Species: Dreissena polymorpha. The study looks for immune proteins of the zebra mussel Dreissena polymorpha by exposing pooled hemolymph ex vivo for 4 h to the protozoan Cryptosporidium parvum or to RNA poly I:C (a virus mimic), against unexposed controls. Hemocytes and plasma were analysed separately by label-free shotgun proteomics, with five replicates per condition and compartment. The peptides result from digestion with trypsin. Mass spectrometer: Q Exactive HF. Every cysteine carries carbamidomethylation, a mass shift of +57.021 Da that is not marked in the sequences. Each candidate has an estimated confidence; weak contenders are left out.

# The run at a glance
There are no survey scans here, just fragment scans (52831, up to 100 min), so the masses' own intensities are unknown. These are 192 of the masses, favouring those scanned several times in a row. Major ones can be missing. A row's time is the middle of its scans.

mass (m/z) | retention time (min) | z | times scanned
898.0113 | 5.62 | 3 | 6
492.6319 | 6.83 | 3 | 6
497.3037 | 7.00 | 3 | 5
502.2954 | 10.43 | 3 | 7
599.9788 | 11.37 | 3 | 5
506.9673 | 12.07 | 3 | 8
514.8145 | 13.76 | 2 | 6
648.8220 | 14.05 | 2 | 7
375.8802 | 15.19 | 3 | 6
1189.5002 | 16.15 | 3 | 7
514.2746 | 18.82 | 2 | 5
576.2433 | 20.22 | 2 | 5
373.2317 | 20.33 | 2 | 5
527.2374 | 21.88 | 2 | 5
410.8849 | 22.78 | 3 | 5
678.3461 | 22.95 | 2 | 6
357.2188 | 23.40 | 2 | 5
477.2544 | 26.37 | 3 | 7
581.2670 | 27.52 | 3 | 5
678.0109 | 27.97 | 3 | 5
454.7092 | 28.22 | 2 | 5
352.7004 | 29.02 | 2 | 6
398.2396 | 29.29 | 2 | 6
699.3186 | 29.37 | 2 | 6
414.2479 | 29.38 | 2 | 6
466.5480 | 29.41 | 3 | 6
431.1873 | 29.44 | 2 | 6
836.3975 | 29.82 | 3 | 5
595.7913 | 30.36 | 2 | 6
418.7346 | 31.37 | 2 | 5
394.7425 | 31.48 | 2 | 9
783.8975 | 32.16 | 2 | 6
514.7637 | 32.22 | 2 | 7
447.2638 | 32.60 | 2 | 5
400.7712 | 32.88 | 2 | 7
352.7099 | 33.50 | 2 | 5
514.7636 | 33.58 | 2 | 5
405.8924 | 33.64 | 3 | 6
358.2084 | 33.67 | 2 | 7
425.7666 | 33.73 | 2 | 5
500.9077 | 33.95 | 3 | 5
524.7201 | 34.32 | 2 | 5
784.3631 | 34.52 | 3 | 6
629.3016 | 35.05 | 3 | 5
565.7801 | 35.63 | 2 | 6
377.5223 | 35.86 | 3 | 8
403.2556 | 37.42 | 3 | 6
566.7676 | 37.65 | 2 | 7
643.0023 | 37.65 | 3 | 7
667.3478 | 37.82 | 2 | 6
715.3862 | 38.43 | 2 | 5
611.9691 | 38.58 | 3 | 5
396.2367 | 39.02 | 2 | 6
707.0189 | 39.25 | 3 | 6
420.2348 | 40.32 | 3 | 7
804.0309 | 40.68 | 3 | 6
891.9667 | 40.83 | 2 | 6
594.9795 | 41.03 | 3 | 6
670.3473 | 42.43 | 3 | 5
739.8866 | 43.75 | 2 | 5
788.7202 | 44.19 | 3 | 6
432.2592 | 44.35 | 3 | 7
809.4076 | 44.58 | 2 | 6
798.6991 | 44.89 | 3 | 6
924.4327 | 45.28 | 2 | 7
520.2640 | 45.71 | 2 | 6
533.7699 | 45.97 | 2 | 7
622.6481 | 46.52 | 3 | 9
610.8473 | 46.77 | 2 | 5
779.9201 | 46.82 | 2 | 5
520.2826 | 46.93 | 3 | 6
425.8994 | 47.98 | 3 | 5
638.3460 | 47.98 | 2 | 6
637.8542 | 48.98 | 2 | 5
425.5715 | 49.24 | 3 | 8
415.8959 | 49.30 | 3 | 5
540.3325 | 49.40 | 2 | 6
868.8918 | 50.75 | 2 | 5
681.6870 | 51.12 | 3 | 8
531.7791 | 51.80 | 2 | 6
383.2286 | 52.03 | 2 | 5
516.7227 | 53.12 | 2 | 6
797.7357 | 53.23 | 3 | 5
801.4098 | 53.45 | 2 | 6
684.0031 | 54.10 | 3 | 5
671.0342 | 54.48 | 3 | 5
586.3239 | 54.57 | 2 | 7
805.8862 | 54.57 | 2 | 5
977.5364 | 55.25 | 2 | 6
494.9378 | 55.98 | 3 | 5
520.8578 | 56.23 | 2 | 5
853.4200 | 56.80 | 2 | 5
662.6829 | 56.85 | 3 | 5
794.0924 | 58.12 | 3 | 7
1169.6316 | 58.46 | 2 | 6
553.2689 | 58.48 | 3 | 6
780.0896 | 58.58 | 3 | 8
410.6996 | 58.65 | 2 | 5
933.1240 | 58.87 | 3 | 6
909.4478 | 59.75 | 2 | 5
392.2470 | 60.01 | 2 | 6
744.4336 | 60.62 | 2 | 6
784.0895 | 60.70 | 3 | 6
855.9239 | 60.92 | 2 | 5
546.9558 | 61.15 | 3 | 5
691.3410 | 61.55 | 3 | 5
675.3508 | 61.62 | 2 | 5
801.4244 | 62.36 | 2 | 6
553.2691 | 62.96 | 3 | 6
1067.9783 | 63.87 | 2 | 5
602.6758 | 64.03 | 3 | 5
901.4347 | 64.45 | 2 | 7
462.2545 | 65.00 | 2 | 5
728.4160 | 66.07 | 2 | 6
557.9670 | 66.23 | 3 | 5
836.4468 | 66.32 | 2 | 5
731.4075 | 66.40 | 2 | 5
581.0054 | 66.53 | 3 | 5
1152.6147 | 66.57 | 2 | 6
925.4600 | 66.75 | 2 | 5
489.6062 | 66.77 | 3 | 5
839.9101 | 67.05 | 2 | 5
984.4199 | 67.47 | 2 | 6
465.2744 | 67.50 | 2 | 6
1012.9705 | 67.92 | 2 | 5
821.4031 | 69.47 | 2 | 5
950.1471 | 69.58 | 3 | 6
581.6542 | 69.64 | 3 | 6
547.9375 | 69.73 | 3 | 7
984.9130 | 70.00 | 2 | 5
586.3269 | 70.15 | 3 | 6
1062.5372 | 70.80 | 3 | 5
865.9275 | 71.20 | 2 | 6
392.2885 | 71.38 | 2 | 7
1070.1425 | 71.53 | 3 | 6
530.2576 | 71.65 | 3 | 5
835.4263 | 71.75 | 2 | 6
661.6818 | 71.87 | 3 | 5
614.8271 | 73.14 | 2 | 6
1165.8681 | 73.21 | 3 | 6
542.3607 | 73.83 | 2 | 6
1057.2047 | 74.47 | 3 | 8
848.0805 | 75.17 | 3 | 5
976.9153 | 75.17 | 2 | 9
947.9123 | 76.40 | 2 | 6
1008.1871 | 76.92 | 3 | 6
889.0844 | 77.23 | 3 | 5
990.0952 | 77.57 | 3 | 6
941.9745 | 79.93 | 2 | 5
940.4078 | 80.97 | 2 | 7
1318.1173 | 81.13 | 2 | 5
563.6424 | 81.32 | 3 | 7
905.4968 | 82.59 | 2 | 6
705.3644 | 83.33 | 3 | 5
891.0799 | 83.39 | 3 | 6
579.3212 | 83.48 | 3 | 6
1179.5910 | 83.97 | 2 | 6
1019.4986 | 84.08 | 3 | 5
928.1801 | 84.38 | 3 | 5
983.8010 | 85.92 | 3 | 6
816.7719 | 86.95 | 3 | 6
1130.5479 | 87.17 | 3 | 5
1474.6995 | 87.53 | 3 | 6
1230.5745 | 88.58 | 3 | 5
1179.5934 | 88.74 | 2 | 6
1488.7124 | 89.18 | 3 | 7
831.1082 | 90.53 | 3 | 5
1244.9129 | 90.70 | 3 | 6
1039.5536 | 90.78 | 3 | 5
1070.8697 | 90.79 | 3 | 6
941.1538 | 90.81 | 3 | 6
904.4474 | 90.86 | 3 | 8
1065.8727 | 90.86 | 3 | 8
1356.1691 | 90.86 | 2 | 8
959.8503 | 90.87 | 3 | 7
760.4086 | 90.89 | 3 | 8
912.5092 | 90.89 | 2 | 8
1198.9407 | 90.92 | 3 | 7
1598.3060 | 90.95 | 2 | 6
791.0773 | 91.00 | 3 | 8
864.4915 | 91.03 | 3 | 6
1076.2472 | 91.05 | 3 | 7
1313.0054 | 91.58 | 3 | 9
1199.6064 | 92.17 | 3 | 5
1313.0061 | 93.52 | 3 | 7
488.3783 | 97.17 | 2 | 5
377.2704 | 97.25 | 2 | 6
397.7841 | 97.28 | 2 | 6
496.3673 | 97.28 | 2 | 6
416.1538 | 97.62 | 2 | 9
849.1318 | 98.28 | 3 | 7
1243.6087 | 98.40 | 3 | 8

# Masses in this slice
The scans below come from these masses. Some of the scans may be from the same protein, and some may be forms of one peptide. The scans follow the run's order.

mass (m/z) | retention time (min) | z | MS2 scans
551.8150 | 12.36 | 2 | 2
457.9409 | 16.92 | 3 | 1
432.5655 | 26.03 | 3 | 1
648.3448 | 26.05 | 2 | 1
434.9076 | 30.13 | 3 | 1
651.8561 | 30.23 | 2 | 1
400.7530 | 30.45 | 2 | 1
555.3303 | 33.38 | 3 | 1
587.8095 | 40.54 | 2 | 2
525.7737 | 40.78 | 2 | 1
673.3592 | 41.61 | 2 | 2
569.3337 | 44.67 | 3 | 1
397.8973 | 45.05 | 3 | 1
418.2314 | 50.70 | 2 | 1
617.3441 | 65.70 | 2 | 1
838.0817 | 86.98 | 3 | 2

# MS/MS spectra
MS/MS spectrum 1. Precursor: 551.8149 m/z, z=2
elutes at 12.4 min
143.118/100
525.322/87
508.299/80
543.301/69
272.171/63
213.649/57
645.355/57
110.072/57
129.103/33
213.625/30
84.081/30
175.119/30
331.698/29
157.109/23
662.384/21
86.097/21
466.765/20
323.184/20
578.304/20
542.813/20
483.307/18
Best hit: GINGVHPRPR
Reliability: 98%
Ions assigned: 86.097 imm. L/I | 110.072 imm. H | 143.118 a2 | 157.109 y1-H2O | 175.119 y1 | 272.171 y2 | 323.184 y5-NH3++ | 331.698 y5++ | 466.765 y8++ | 508.299 y4-NH3 | 525.322 y4 | 542.813 parent-H2O++ | 543.301 parent-NH3++ | 578.304 b6 | 645.355 y5-NH3 | 662.384 y5

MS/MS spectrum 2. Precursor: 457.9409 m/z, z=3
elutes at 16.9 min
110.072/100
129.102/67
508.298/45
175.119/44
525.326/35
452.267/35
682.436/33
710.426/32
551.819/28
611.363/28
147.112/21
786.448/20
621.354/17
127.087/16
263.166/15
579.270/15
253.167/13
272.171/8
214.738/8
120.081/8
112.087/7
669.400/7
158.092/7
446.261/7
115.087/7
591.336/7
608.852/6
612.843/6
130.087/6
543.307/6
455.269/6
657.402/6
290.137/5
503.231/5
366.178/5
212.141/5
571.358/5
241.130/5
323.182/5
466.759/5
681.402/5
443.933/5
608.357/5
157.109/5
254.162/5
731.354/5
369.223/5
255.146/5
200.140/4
Against scan 1, the neutral mass is about 269.19 Da heavier. Shared peaks include that scan's y1, y2, y4 and y8++.
Best hit: IRGINGVHPRPR
Reliability: 95%
Ions assigned: 110.072 imm. H | 112.087 imm. R-NH3 | 127.087 b2-NH3++ | 157.109 y1-H2O | 158.092 y1-NH3 | 175.119 y1 | 212.141 b4-NH3++ | 253.167 b2-NH3 | 254.162 y2-H2O | 255.146 y2-NH3 | 263.166 y4++ | 272.171 y2 | 323.182 y5-NH3++ | 452.267 parent-NH3+++ | 466.759 y8++ | 508.298 y4-NH3 | 525.326 y4 | 543.307 y10-NH3++ | 551.819 y10++ | 611.363 b6 | 621.354 y11-NH3++ | 682.436 a7 | 710.426 b7

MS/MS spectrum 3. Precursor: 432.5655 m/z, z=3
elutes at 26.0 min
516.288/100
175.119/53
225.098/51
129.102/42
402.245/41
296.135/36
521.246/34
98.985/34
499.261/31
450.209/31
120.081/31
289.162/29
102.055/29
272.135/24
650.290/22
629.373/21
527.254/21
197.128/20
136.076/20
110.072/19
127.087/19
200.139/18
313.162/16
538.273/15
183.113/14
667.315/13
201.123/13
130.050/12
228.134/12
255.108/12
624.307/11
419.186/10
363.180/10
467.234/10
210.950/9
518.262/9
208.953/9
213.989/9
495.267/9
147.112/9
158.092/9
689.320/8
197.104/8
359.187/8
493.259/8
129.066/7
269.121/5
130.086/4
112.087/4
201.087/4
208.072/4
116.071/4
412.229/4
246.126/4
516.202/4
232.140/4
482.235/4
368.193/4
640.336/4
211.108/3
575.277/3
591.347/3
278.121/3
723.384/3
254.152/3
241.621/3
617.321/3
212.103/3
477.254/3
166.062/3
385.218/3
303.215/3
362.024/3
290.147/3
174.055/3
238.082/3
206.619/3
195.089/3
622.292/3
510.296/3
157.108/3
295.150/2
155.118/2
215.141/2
Best hit: SHAK(carb)AEININR
Reliability: 90%
Ions assigned: 102.055 imm. E | 110.072 imm. H | 112.087 imm. R-NH3 | 157.108 y1-H2O | 158.092 y1-NH3 | 175.119 y1 | 197.104 a2 | 200.139 int(IN-CO) | 201.087 int(AE) | 225.098 b2 | 228.134 int(IN) | 272.135 y2-NH3 | 278.121 b3-H2O | 289.162 y2 | 296.135 b3 | 385.218 y3-NH3 | 402.245 y3 | 450.209 b4-NH3 | 467.234 b4 | 495.267 b9-H2O++ | 499.261 y4-NH3 | 516.288 y4 | 521.246 b5-NH3 | 538.273 b5 | 629.373 y5 | 650.290 b6-NH3 | 667.315 b6

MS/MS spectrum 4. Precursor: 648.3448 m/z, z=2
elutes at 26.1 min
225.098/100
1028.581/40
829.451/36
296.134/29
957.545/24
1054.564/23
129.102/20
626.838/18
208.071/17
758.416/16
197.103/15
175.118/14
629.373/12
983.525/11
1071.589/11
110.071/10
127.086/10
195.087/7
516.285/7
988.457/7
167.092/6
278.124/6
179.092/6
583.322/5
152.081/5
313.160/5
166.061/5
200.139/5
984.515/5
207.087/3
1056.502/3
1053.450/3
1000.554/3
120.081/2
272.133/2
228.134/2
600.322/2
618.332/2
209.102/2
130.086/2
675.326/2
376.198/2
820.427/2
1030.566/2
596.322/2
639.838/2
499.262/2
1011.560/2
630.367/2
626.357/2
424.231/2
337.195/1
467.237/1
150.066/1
The same neutral mass as scan 3, in a different charge state and at about the same time. The peaks in common include that scan's b2, b3, b4, y1, y4 and y5.
Best hit: SHAK(carb)AEININR
Reliability: 90%
Ions assigned: 110.071 imm. H | 175.118 y1 | 197.103 a2 | 200.139 int(IN-CO) | 207.087 b2-H2O | 209.102 int(HA) | 225.098 b2 | 228.134 int(IN) | 272.133 y2-NH3 | 278.124 b3-H2O | 296.134 b3 | 467.237 b4 | 499.262 y4-NH3 | 516.285 y4 | 596.322 y10-NH3++ | 629.373 y5 | 639.838 parent-NH3++ | 758.416 y6 | 829.451 y7 | 983.525 y8-NH3 | 1000.554 y8 | 1054.564 y9-NH3 | 1071.589 y9

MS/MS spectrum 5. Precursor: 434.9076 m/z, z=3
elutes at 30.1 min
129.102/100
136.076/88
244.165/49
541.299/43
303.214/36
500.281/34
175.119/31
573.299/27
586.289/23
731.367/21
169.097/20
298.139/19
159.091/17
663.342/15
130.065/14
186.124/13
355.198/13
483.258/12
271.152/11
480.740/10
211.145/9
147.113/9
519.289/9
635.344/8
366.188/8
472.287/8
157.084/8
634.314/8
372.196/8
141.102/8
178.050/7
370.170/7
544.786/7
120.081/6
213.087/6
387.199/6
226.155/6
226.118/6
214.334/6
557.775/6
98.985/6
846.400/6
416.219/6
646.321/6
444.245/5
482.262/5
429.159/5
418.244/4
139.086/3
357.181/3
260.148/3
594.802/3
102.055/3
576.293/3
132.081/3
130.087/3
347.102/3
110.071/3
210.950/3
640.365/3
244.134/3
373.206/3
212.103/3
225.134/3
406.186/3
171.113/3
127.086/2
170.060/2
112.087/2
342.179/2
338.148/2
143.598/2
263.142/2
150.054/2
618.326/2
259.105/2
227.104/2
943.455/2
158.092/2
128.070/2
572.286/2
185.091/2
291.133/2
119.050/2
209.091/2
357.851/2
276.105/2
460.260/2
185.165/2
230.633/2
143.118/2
Best hit: KSGNIYVPAEPK
Reliability: 99%
Ions assigned: 102.055 imm. E | 129.102 y1-H2O | 130.087 y1-NH3 | 136.076 imm. Y | 147.113 y1 | 226.155 y2-H2O | 244.165 y2 | 259.105 int(SGN) | 271.152 y5++ | 298.139 int(PAE) | 355.198 y3-H2O | 370.170 b4-NH3 | 373.206 y3 | 387.199 b4 | 444.245 y4 | 472.287 a5 | 483.258 b5-NH3 | 500.281 b5 | 541.299 y5 | 640.365 y6 | 646.321 b6-NH3 | 663.342 b6

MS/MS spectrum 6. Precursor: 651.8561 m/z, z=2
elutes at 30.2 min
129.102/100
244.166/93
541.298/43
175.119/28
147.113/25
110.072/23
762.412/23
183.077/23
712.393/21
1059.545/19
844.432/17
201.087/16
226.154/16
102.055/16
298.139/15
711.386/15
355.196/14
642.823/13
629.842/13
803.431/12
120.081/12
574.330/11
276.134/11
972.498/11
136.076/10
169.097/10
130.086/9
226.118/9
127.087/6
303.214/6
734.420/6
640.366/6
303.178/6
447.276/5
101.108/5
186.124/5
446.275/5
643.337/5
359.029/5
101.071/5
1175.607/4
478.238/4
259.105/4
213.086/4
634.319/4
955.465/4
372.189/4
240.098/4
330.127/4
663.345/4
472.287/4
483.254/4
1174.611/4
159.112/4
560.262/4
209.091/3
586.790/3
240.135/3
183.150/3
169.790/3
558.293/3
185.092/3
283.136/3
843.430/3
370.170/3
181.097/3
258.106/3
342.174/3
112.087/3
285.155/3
The same neutral mass as scan 5, in a different charge state and at about the same time. Shared peaks include scan 5's b6, y1, y2, y5 and y6.
Best hit: KSGNIYVPAEPK
Reliability: 98%
Ions assigned: 101.108 a1 | 102.055 imm. E | 129.102 y1-H2O | 130.086 y1-NH3 | 136.076 imm. Y | 147.113 y1 | 226.154 y2-H2O | 244.166 y2 | 259.105 int(SGN) | 285.155 int(GNI) | 298.139 int(PAE) | 355.196 y3-H2O | 370.170 b4-NH3 | 372.189 int(SGNI) | 483.254 b5-NH3 | 541.298 y5 | 640.366 y6 | 643.337 parent-NH3++ | 663.345 b6 | 734.420 a7 | 762.412 b7 | 803.431 y7 | 1059.545 b10 | 1174.611 y11 | 1175.607 y11 isotope

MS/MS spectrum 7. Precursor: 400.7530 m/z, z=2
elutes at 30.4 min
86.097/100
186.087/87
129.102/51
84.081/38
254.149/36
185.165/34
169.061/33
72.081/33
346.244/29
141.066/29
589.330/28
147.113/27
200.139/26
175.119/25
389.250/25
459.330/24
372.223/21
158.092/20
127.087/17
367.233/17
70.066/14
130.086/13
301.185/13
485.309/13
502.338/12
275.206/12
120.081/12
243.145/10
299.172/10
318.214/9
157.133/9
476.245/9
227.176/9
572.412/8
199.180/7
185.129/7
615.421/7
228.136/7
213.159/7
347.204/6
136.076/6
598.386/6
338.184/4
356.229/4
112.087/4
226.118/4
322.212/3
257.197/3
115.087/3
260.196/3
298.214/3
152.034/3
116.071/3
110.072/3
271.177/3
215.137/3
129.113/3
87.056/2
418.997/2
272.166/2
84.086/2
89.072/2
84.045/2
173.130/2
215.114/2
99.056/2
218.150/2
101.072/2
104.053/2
Best hit: ANLLAK(carb)K
Reliability: 85%
Ions assigned: 84.081 imm. K-NH3 | 86.097 imm. L/I | 87.056 imm. N | 129.102 y1-H2O | 130.086 y1-NH3 | 147.113 y1 | 157.133 int(LA-CO) | 158.092 a2 | 169.061 b2-NH3 | 185.129 int(LA) | 186.087 b2 | 199.180 int(LL-CO) | 200.139 int(NL-CO) | 227.176 int(LL) | 228.136 int(NL) | 243.145 int(AK(carb)) | 271.177 a3 | 298.214 int(LLA) | 299.172 b3 | 301.185 y2-NH3 | 318.214 y2 | 356.229 int(LAK(carb)) | 372.223 y3-NH3 | 389.250 y3 | 485.309 y4-NH3 | 502.338 y4 | 615.421 y5

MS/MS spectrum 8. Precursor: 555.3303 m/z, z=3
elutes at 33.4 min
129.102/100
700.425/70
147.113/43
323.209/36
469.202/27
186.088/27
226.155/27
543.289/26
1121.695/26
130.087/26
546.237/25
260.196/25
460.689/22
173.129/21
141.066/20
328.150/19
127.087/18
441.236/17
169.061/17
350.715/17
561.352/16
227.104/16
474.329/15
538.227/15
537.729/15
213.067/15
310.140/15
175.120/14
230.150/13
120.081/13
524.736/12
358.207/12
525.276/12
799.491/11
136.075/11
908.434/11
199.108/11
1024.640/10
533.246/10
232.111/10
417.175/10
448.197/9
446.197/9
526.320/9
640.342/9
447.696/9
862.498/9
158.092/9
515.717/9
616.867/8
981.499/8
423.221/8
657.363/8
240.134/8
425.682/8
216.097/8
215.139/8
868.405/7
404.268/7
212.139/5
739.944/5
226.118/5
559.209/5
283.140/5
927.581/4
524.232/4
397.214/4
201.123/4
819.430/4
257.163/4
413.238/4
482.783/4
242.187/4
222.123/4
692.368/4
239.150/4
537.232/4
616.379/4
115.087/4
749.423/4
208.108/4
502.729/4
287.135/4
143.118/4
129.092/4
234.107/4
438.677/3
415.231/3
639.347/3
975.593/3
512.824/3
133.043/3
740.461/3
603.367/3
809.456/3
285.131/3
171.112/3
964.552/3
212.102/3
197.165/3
Best hit: ANTKQPPKVPETLLK
Reliability: 99%
Ions assigned: 129.102 y1-H2O | 130.087 y1-NH3 | 147.113 y1 | 158.092 a2 | 169.061 b2-NH3 | 186.088 b2 | 242.187 y2-H2O | 260.196 y2 | 287.135 b3 | 310.140 int(PET-H2O) | 323.209 int(PPK) | 328.150 int(PET) | 350.715 y6++ | 358.207 int(TKQ) | 397.214 b4-H2O | 415.231 b4 | 441.236 int(PETL) | 474.329 y4 | 482.783 b9++ | 512.824 y9++ | 525.276 b5-H2O | 543.289 b5 | 561.352 y10++ | 603.367 y5 | 616.379 y11-H2O++ | 616.867 y11-NH3++ | 640.342 b6 | 700.425 y6 | 739.944 y13++ | 799.491 y7 | 927.581 y8 | 964.552 b9 | 1024.640 y9 | 1121.695 y10

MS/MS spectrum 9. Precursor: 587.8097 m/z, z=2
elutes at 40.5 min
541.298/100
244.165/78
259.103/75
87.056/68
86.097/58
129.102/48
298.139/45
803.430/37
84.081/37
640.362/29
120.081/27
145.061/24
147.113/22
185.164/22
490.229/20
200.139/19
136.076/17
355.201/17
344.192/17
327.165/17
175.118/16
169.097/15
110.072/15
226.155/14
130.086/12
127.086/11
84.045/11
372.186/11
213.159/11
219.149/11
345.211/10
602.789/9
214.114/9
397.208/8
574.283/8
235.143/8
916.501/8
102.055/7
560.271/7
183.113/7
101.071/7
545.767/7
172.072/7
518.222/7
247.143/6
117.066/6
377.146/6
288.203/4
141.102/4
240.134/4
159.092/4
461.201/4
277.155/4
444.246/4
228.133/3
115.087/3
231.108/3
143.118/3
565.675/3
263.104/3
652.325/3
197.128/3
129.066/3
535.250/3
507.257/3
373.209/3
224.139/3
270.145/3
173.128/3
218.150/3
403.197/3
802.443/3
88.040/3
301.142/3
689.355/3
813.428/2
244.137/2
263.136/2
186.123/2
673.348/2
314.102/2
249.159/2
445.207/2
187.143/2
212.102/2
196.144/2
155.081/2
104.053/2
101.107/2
Against scan 6, the neutral mass is about 128.09 Da lighter. Recurring here: scan 6's y1, y2, y5, y6 and y7. Shifted by that mass: scan 6's b6 to 535.250 (b5 here).
Best hit: SGNIYVPAEPK
Reliability: 99%
Ions assigned: 84.045 imm. E-H2O | 84.081 imm. K-NH3 | 86.097 imm. L/I | 87.056 imm. N | 101.107 imm. K | 102.055 imm. E | 117.066 a2 | 129.102 y1-H2O | 130.086 y1-NH3 | 136.076 imm. Y | 141.102 int(PA-CO) | 145.061 b2 | 147.113 y1 | 169.097 int(PA) | 172.072 int(GN) | 197.128 int(VP) | 200.139 int(NI-CO) | 226.155 y2-H2O | 228.133 int(NI) | 231.108 a3 | 244.165 y2 | 249.159 int(IY-CO) | 259.103 b3 | 277.155 int(IY) | 298.139 int(PAE) | 344.192 a4 | 355.201 y3-H2O | 372.186 b4 | 373.209 y3 | 397.208 int(VPAE) | 444.246 y4 | 507.257 a5 | 518.222 b5-NH3 | 535.250 b5 | 541.298 y5 | 640.362 y6 | 803.430 y7 | 916.501 y8

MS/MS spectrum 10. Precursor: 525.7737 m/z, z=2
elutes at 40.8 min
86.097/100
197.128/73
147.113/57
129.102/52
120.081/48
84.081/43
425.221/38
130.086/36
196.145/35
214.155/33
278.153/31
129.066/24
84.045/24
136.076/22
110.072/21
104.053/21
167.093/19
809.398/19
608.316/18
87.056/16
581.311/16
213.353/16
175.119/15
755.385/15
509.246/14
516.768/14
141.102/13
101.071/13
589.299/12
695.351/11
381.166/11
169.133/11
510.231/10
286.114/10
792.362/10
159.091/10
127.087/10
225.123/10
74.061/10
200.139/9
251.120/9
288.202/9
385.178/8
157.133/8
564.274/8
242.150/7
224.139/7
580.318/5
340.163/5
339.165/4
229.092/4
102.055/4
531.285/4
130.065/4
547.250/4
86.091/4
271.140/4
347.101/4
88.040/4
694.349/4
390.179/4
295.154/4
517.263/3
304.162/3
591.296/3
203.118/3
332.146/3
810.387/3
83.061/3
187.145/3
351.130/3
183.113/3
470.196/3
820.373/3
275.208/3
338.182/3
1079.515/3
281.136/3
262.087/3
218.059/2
Best hit: QINNGVFMK
Reliability: 99%
Ions assigned: 84.045 imm. Q-NH3 | 84.081 imm. K-NH3 | 86.097 imm. L/I | 87.056 imm. N | 101.071 a1 | 104.053 imm. M | 120.081 imm. F | 129.102 y1-H2O | 130.086 y1-NH3 | 147.113 y1 | 214.155 a2 | 224.139 b2-H2O | 225.123 b2-NH3 | 229.092 int(NN) | 242.150 b2 | 271.140 int(NGV) | 278.153 y2 | 286.114 int(NNG) | 338.182 b3-H2O | 339.165 b3-NH3 | 425.221 y3 | 509.246 b5-H2O | 510.231 b5-NH3 | 516.768 parent-H2O++ | 517.263 parent-NH3++ | 581.311 y5 | 608.316 b6-H2O | 695.351 y6 | 755.385 b7-H2O | 809.398 y7

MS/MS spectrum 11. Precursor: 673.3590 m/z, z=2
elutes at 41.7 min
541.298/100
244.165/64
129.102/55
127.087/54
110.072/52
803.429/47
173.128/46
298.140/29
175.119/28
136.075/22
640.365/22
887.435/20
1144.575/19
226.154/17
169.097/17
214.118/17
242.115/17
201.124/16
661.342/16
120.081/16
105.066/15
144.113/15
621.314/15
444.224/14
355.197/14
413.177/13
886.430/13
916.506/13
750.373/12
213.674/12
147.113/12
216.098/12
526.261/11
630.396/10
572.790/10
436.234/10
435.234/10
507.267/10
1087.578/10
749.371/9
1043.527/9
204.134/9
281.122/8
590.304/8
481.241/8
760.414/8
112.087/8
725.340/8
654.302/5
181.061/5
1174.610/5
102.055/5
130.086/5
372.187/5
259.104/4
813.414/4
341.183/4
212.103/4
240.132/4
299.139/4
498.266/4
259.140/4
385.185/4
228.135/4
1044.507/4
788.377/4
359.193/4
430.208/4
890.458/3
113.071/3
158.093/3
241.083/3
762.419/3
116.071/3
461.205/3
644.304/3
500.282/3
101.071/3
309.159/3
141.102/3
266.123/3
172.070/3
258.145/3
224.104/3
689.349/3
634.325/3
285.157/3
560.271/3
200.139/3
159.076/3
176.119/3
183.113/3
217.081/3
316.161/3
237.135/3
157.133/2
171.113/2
Against scan 5, this peptide measures about 43.00 Da heavier. Recurring here: scan 5's y1, y2, y5 and y6. Shifted by that mass: that scan's b4 to 430.208.
Best hit: K(carb)SGNIYVPAEPK
Reliability: 90%
Ions assigned: 102.055 imm. E | 129.102 y1-H2O | 130.086 y1-NH3 | 136.075 imm. Y | 144.113 a1 | 147.113 y1 | 226.154 y2-H2O | 242.115 b2-NH3 | 244.165 y2 | 259.104 int(SGN) | 259.140 b2 | 285.157 int(GNI) | 298.140 int(PAE) | 316.161 b3 | 355.197 y3-H2O | 372.187 int(SGNI) | 413.177 b4-NH3 | 430.208 b4 | 507.267 y9-NH3++ | 526.261 b5-NH3 | 541.298 y5 | 640.365 y6 | 803.429 y7 | 916.506 y8 | 1087.578 y10 | 1174.610 y11

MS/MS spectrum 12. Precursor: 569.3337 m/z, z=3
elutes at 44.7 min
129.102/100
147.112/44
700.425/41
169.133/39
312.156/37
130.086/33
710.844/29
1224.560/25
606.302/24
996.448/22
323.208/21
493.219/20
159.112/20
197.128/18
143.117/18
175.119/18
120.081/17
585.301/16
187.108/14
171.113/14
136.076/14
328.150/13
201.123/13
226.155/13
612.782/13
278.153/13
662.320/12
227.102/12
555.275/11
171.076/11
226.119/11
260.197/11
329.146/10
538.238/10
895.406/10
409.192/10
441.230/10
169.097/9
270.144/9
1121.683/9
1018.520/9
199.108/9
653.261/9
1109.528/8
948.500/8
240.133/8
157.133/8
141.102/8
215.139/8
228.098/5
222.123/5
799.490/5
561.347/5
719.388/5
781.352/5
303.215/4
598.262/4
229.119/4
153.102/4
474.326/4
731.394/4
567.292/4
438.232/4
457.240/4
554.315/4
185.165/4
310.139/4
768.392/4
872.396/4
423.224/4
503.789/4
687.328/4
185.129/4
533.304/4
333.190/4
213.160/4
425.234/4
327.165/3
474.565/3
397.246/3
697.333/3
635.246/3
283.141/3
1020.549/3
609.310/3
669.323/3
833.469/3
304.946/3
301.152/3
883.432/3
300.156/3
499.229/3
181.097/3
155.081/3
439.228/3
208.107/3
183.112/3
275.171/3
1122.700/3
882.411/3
Compared with scan 8, this peptide measures about 42.01 Da heavier. Recurring here: that scan's y1, y2, y4, y6, y7, y10 and y10++. Shifted by that mass, divided by the ion's charge: scan 8's b2 to 228.098, b3 to 329.146, b4 to 457.240, b5 to 585.301, b9++ to 503.789.
Best hit: (ac)-ANTKQPPKVPETLLK
Reliability: 99%
Ions assigned: 129.102 y1-H2O | 130.086 y1-NH3 | 147.112 y1 | 228.098 b2 | 260.197 y2 | 301.152 a3 | 329.146 b3 | 439.228 b4-H2O | 457.240 b4 | 474.326 y4 | 503.789 b9++ | 561.347 y10++ | 567.292 b5-H2O | 585.301 b5 | 700.425 y6 | 799.490 y7 | 1121.683 y10
Looks chimeric with: VSTPVDITNKDEMMK (3+, m/z 569.95): 187.108 b2 | 278.153 y2 | 409.192 y3 | 538.238 y4 | 653.261 y5 | 781.352 y6 | 895.406 y7 | 996.448 y8 | 1109.528 y9 | 1224.560 y10

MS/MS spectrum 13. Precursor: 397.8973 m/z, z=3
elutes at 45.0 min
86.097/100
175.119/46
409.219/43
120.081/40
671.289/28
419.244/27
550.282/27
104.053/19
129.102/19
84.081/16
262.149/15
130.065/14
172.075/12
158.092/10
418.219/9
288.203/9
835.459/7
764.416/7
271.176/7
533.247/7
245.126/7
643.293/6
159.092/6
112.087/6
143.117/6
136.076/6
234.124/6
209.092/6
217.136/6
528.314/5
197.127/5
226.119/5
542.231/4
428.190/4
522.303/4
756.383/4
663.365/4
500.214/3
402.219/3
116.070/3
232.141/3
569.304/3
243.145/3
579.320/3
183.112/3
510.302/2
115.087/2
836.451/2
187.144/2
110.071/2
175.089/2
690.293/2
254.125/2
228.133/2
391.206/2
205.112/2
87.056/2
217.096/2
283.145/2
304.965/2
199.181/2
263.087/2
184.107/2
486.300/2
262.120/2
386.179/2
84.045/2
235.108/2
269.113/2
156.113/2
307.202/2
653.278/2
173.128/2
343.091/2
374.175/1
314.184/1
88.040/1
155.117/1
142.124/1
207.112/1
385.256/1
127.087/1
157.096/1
Best hit: LNKATIMMLR at M+1
Reliability: 99%
Ions assigned: 84.081 imm. K-NH3 | 86.097 imm. L/I | 87.056 imm. N | 104.053 imm. M | 112.087 imm. R-NH3 | 158.092 y1-NH3 | 175.119 y1 | 228.133 b2 | 243.145 int(NK) | 263.087 int(MM) | 271.176 y2-NH3 | 288.203 y2 | 314.184 int(NKA) | 402.219 y3-NH3 | 419.244 y3 | 510.302 b5-H2O | 528.314 b5 | 550.282 y4 | 663.365 y5 | 764.416 y6 | 835.459 y7

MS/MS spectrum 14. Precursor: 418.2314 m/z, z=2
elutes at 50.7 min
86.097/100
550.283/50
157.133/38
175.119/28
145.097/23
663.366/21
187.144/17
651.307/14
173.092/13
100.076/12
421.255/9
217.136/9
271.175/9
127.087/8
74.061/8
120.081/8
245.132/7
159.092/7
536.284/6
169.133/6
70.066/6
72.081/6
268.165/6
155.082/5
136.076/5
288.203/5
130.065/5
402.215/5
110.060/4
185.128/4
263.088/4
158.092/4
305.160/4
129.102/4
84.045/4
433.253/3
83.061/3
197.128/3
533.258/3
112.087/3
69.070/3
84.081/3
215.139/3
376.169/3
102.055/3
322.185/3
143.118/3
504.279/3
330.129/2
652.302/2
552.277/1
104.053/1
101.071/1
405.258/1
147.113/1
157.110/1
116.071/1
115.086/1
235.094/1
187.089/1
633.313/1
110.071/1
Best hit: ATIMMLR
Reliability: 95%
Ions assigned: 74.061 imm. T | 86.097 imm. L/I | 104.053 imm. M | 112.087 imm. R-NH3 | 145.097 a2 | 155.082 b2-H2O | 157.110 y1-H2O | 158.092 y1-NH3 | 173.092 b2 | 175.119 y1 | 187.144 int(TI-CO) | 197.128 int(TI-H2O) | 215.139 int(TI) | 217.136 int(IM-CO) | 235.094 int(MM-CO) | 245.132 int(IM) | 263.088 int(MM) | 268.165 b3-H2O | 271.175 y2-NH3 | 288.203 y2 | 402.215 y3-NH3 | 533.258 y4-NH3 | 550.283 y4 | 663.366 y5

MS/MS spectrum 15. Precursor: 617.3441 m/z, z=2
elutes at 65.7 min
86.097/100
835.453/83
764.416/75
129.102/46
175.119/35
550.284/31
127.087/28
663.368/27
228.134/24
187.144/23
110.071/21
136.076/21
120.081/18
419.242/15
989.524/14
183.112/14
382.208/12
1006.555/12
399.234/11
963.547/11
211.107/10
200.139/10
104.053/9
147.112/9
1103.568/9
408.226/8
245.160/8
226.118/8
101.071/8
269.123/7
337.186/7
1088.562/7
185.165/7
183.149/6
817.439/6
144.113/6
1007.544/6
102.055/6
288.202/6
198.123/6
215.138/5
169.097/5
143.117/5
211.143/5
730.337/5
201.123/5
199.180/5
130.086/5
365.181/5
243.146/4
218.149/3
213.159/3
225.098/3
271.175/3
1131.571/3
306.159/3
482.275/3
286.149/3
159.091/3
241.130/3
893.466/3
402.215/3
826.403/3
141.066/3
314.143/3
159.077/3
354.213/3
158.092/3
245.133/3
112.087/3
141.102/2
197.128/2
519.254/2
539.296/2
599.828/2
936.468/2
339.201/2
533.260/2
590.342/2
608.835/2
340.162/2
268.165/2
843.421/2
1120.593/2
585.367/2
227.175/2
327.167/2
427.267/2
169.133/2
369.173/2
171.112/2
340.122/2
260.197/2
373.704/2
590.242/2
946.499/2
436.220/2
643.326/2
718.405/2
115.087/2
Relative to scan 14, the neutral mass is about 398.23 Da heavier. Shared peaks include scan 14's y1, y2, y4 and y5.
Best hit: LNK(carb)ATIMMLR
Reliability: 90%
Ions assigned: 86.097 imm. L/I | 104.053 imm. M | 112.087 imm. R-NH3 | 158.092 y1-NH3 | 175.119 y1 | 187.144 int(TI-CO) | 197.128 int(TI-H2O) | 200.139 a2 | 211.107 b2-NH3 | 215.138 int(TI) | 228.134 b2 | 243.146 int(K(carb)A) | 245.133 int(IM) | 271.175 y2-NH3 | 286.149 int(NK(carb)) | 288.202 y2 | 373.704 y6-H2O++ | 382.208 b3-NH3 | 399.234 b3 | 402.215 y3-NH3 | 408.226 b7++ | 419.242 y3 | 533.260 y4-NH3 | 550.284 y4 | 608.835 parent-NH3++ | 663.368 y5 | 764.416 y6 | 817.439 y7-H2O | 835.453 y7 | 989.524 y8-NH3 | 1006.555 y8 | 1103.568 y9-NH3 | 1120.593 y9

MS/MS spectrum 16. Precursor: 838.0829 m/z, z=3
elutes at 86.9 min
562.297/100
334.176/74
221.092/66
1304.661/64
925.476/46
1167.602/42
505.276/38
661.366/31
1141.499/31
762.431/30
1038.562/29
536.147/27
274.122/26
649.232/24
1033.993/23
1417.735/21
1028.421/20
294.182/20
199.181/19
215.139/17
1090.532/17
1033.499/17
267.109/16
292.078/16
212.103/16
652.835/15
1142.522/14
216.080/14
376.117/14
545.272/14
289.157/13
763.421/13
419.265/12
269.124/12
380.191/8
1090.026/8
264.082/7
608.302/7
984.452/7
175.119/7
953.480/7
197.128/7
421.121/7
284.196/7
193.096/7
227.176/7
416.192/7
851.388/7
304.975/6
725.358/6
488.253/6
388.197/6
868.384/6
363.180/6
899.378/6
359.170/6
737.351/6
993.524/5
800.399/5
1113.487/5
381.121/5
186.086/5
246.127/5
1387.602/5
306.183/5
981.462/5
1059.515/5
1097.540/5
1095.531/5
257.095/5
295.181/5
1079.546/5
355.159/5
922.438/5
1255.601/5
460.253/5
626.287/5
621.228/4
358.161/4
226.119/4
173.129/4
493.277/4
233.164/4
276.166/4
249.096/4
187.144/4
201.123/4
Best hit: YGIICMEDLIHEIYTVGPNFK
Reliability: 99%
Ions assigned: 173.129 int(TV-CO) | 193.096 a2 | 199.181 int(II-CO) | 201.123 int(TV) | 212.103 int(PN) | 221.092 b2 | 227.176 int(II) | 246.127 int(IC-CO) | 249.096 int(HE-H2O) | 264.082 int(CM-CO) | 267.109 int(HE) | 269.124 int(GPN) | 274.122 int(IC) | 284.196 int(GII) | 292.078 int(CM) | 294.182 y2 | 306.183 a3 | 334.176 b3 | 358.161 int(EDL) | 359.170 int(PNF) | 376.117 int(MED) | 380.191 int(IHE) | 416.192 int(GPNF) | 421.121 int(CME) | 488.253 y4-NH3 | 493.277 int(LIHE) | 505.276 y4 | 536.147 int(CMED) | 545.272 y5-NH3 | 562.297 y5 | 652.835 y11++ | 661.366 y6 | 925.476 y8 | 953.480 y16++ | 1038.562 y9 | 1090.026 y18++ | 1090.532 y18++ isotope | 1167.602 y10 | 1304.661 y11 | 1417.735 y12

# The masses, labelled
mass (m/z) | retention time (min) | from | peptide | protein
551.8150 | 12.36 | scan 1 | GINGVHPRPR | Large ribosomal subunit protein uL30 (A0A9D3Z553)
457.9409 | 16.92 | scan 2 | IRGINGVHPRPR | Large ribosomal subunit protein uL30 (A0A9D3Z553)
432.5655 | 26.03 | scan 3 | SHAK(carb)AEININR | Large ribosomal subunit protein uL30 (A0A9D3Z553)
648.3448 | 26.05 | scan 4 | SHAK(carb)AEININR | Large ribosomal subunit protein uL30 (A0A9D3Z553)
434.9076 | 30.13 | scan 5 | KSGNIYVPAEPK | Large ribosomal subunit protein uL30 (A0A9D3Z553)
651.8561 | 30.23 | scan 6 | KSGNIYVPAEPK | Large ribosomal subunit protein uL30 (A0A9D3Z553)
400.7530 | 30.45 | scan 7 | ANLLAK(carb)K | Large ribosomal subunit protein uL30 (A0A9D3Z553)
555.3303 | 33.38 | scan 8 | ANTKQPPKVPETLLK | Large ribosomal subunit protein uL30 (A0A9D3Z553)
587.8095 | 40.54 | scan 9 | SGNIYVPAEPK | Large ribosomal subunit protein uL30 (A0A9D3Z553)
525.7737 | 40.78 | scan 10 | QINNGVFMK | Large ribosomal subunit protein uL30 (A0A9D3Z553)
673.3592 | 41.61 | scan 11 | K(carb)SGNIYVPAEPK | Large ribosomal subunit protein uL30 (A0A9D3Z553)
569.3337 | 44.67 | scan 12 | (ac)-ANTKQPPKVPETLLK | Large ribosomal subunit protein uL30 (A0A9D3Z553)
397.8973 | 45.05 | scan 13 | LNKATIMMLR at M+1 | Large ribosomal subunit protein uL30 (A0A9D3Z553)
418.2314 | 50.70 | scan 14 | ATIMMLR | Large ribosomal subunit protein uL30 (A0A9D3Z553)
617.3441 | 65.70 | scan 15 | LNK(carb)ATIMMLR | Large ribosomal subunit protein uL30 (A0A9D3Z553)
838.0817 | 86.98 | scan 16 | YGIICMEDLIHEIYTVGPNFK | Large ribosomal subunit protein uL30 (A0A9D3Z553)

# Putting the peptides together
- Scans 1, 2, 3, 4, 5, 6, 7, 8, 9, 10, 11, 12, 13, 14, 15 and 16: 11 peptides of Large ribosomal subunit protein uL30 (DPMN_069956, A0A9D3Z553). These scans cover residues 2-16, 31-37, 59-69, 73-84, 91-102, 112-130 and 178-198 of its 244 residues.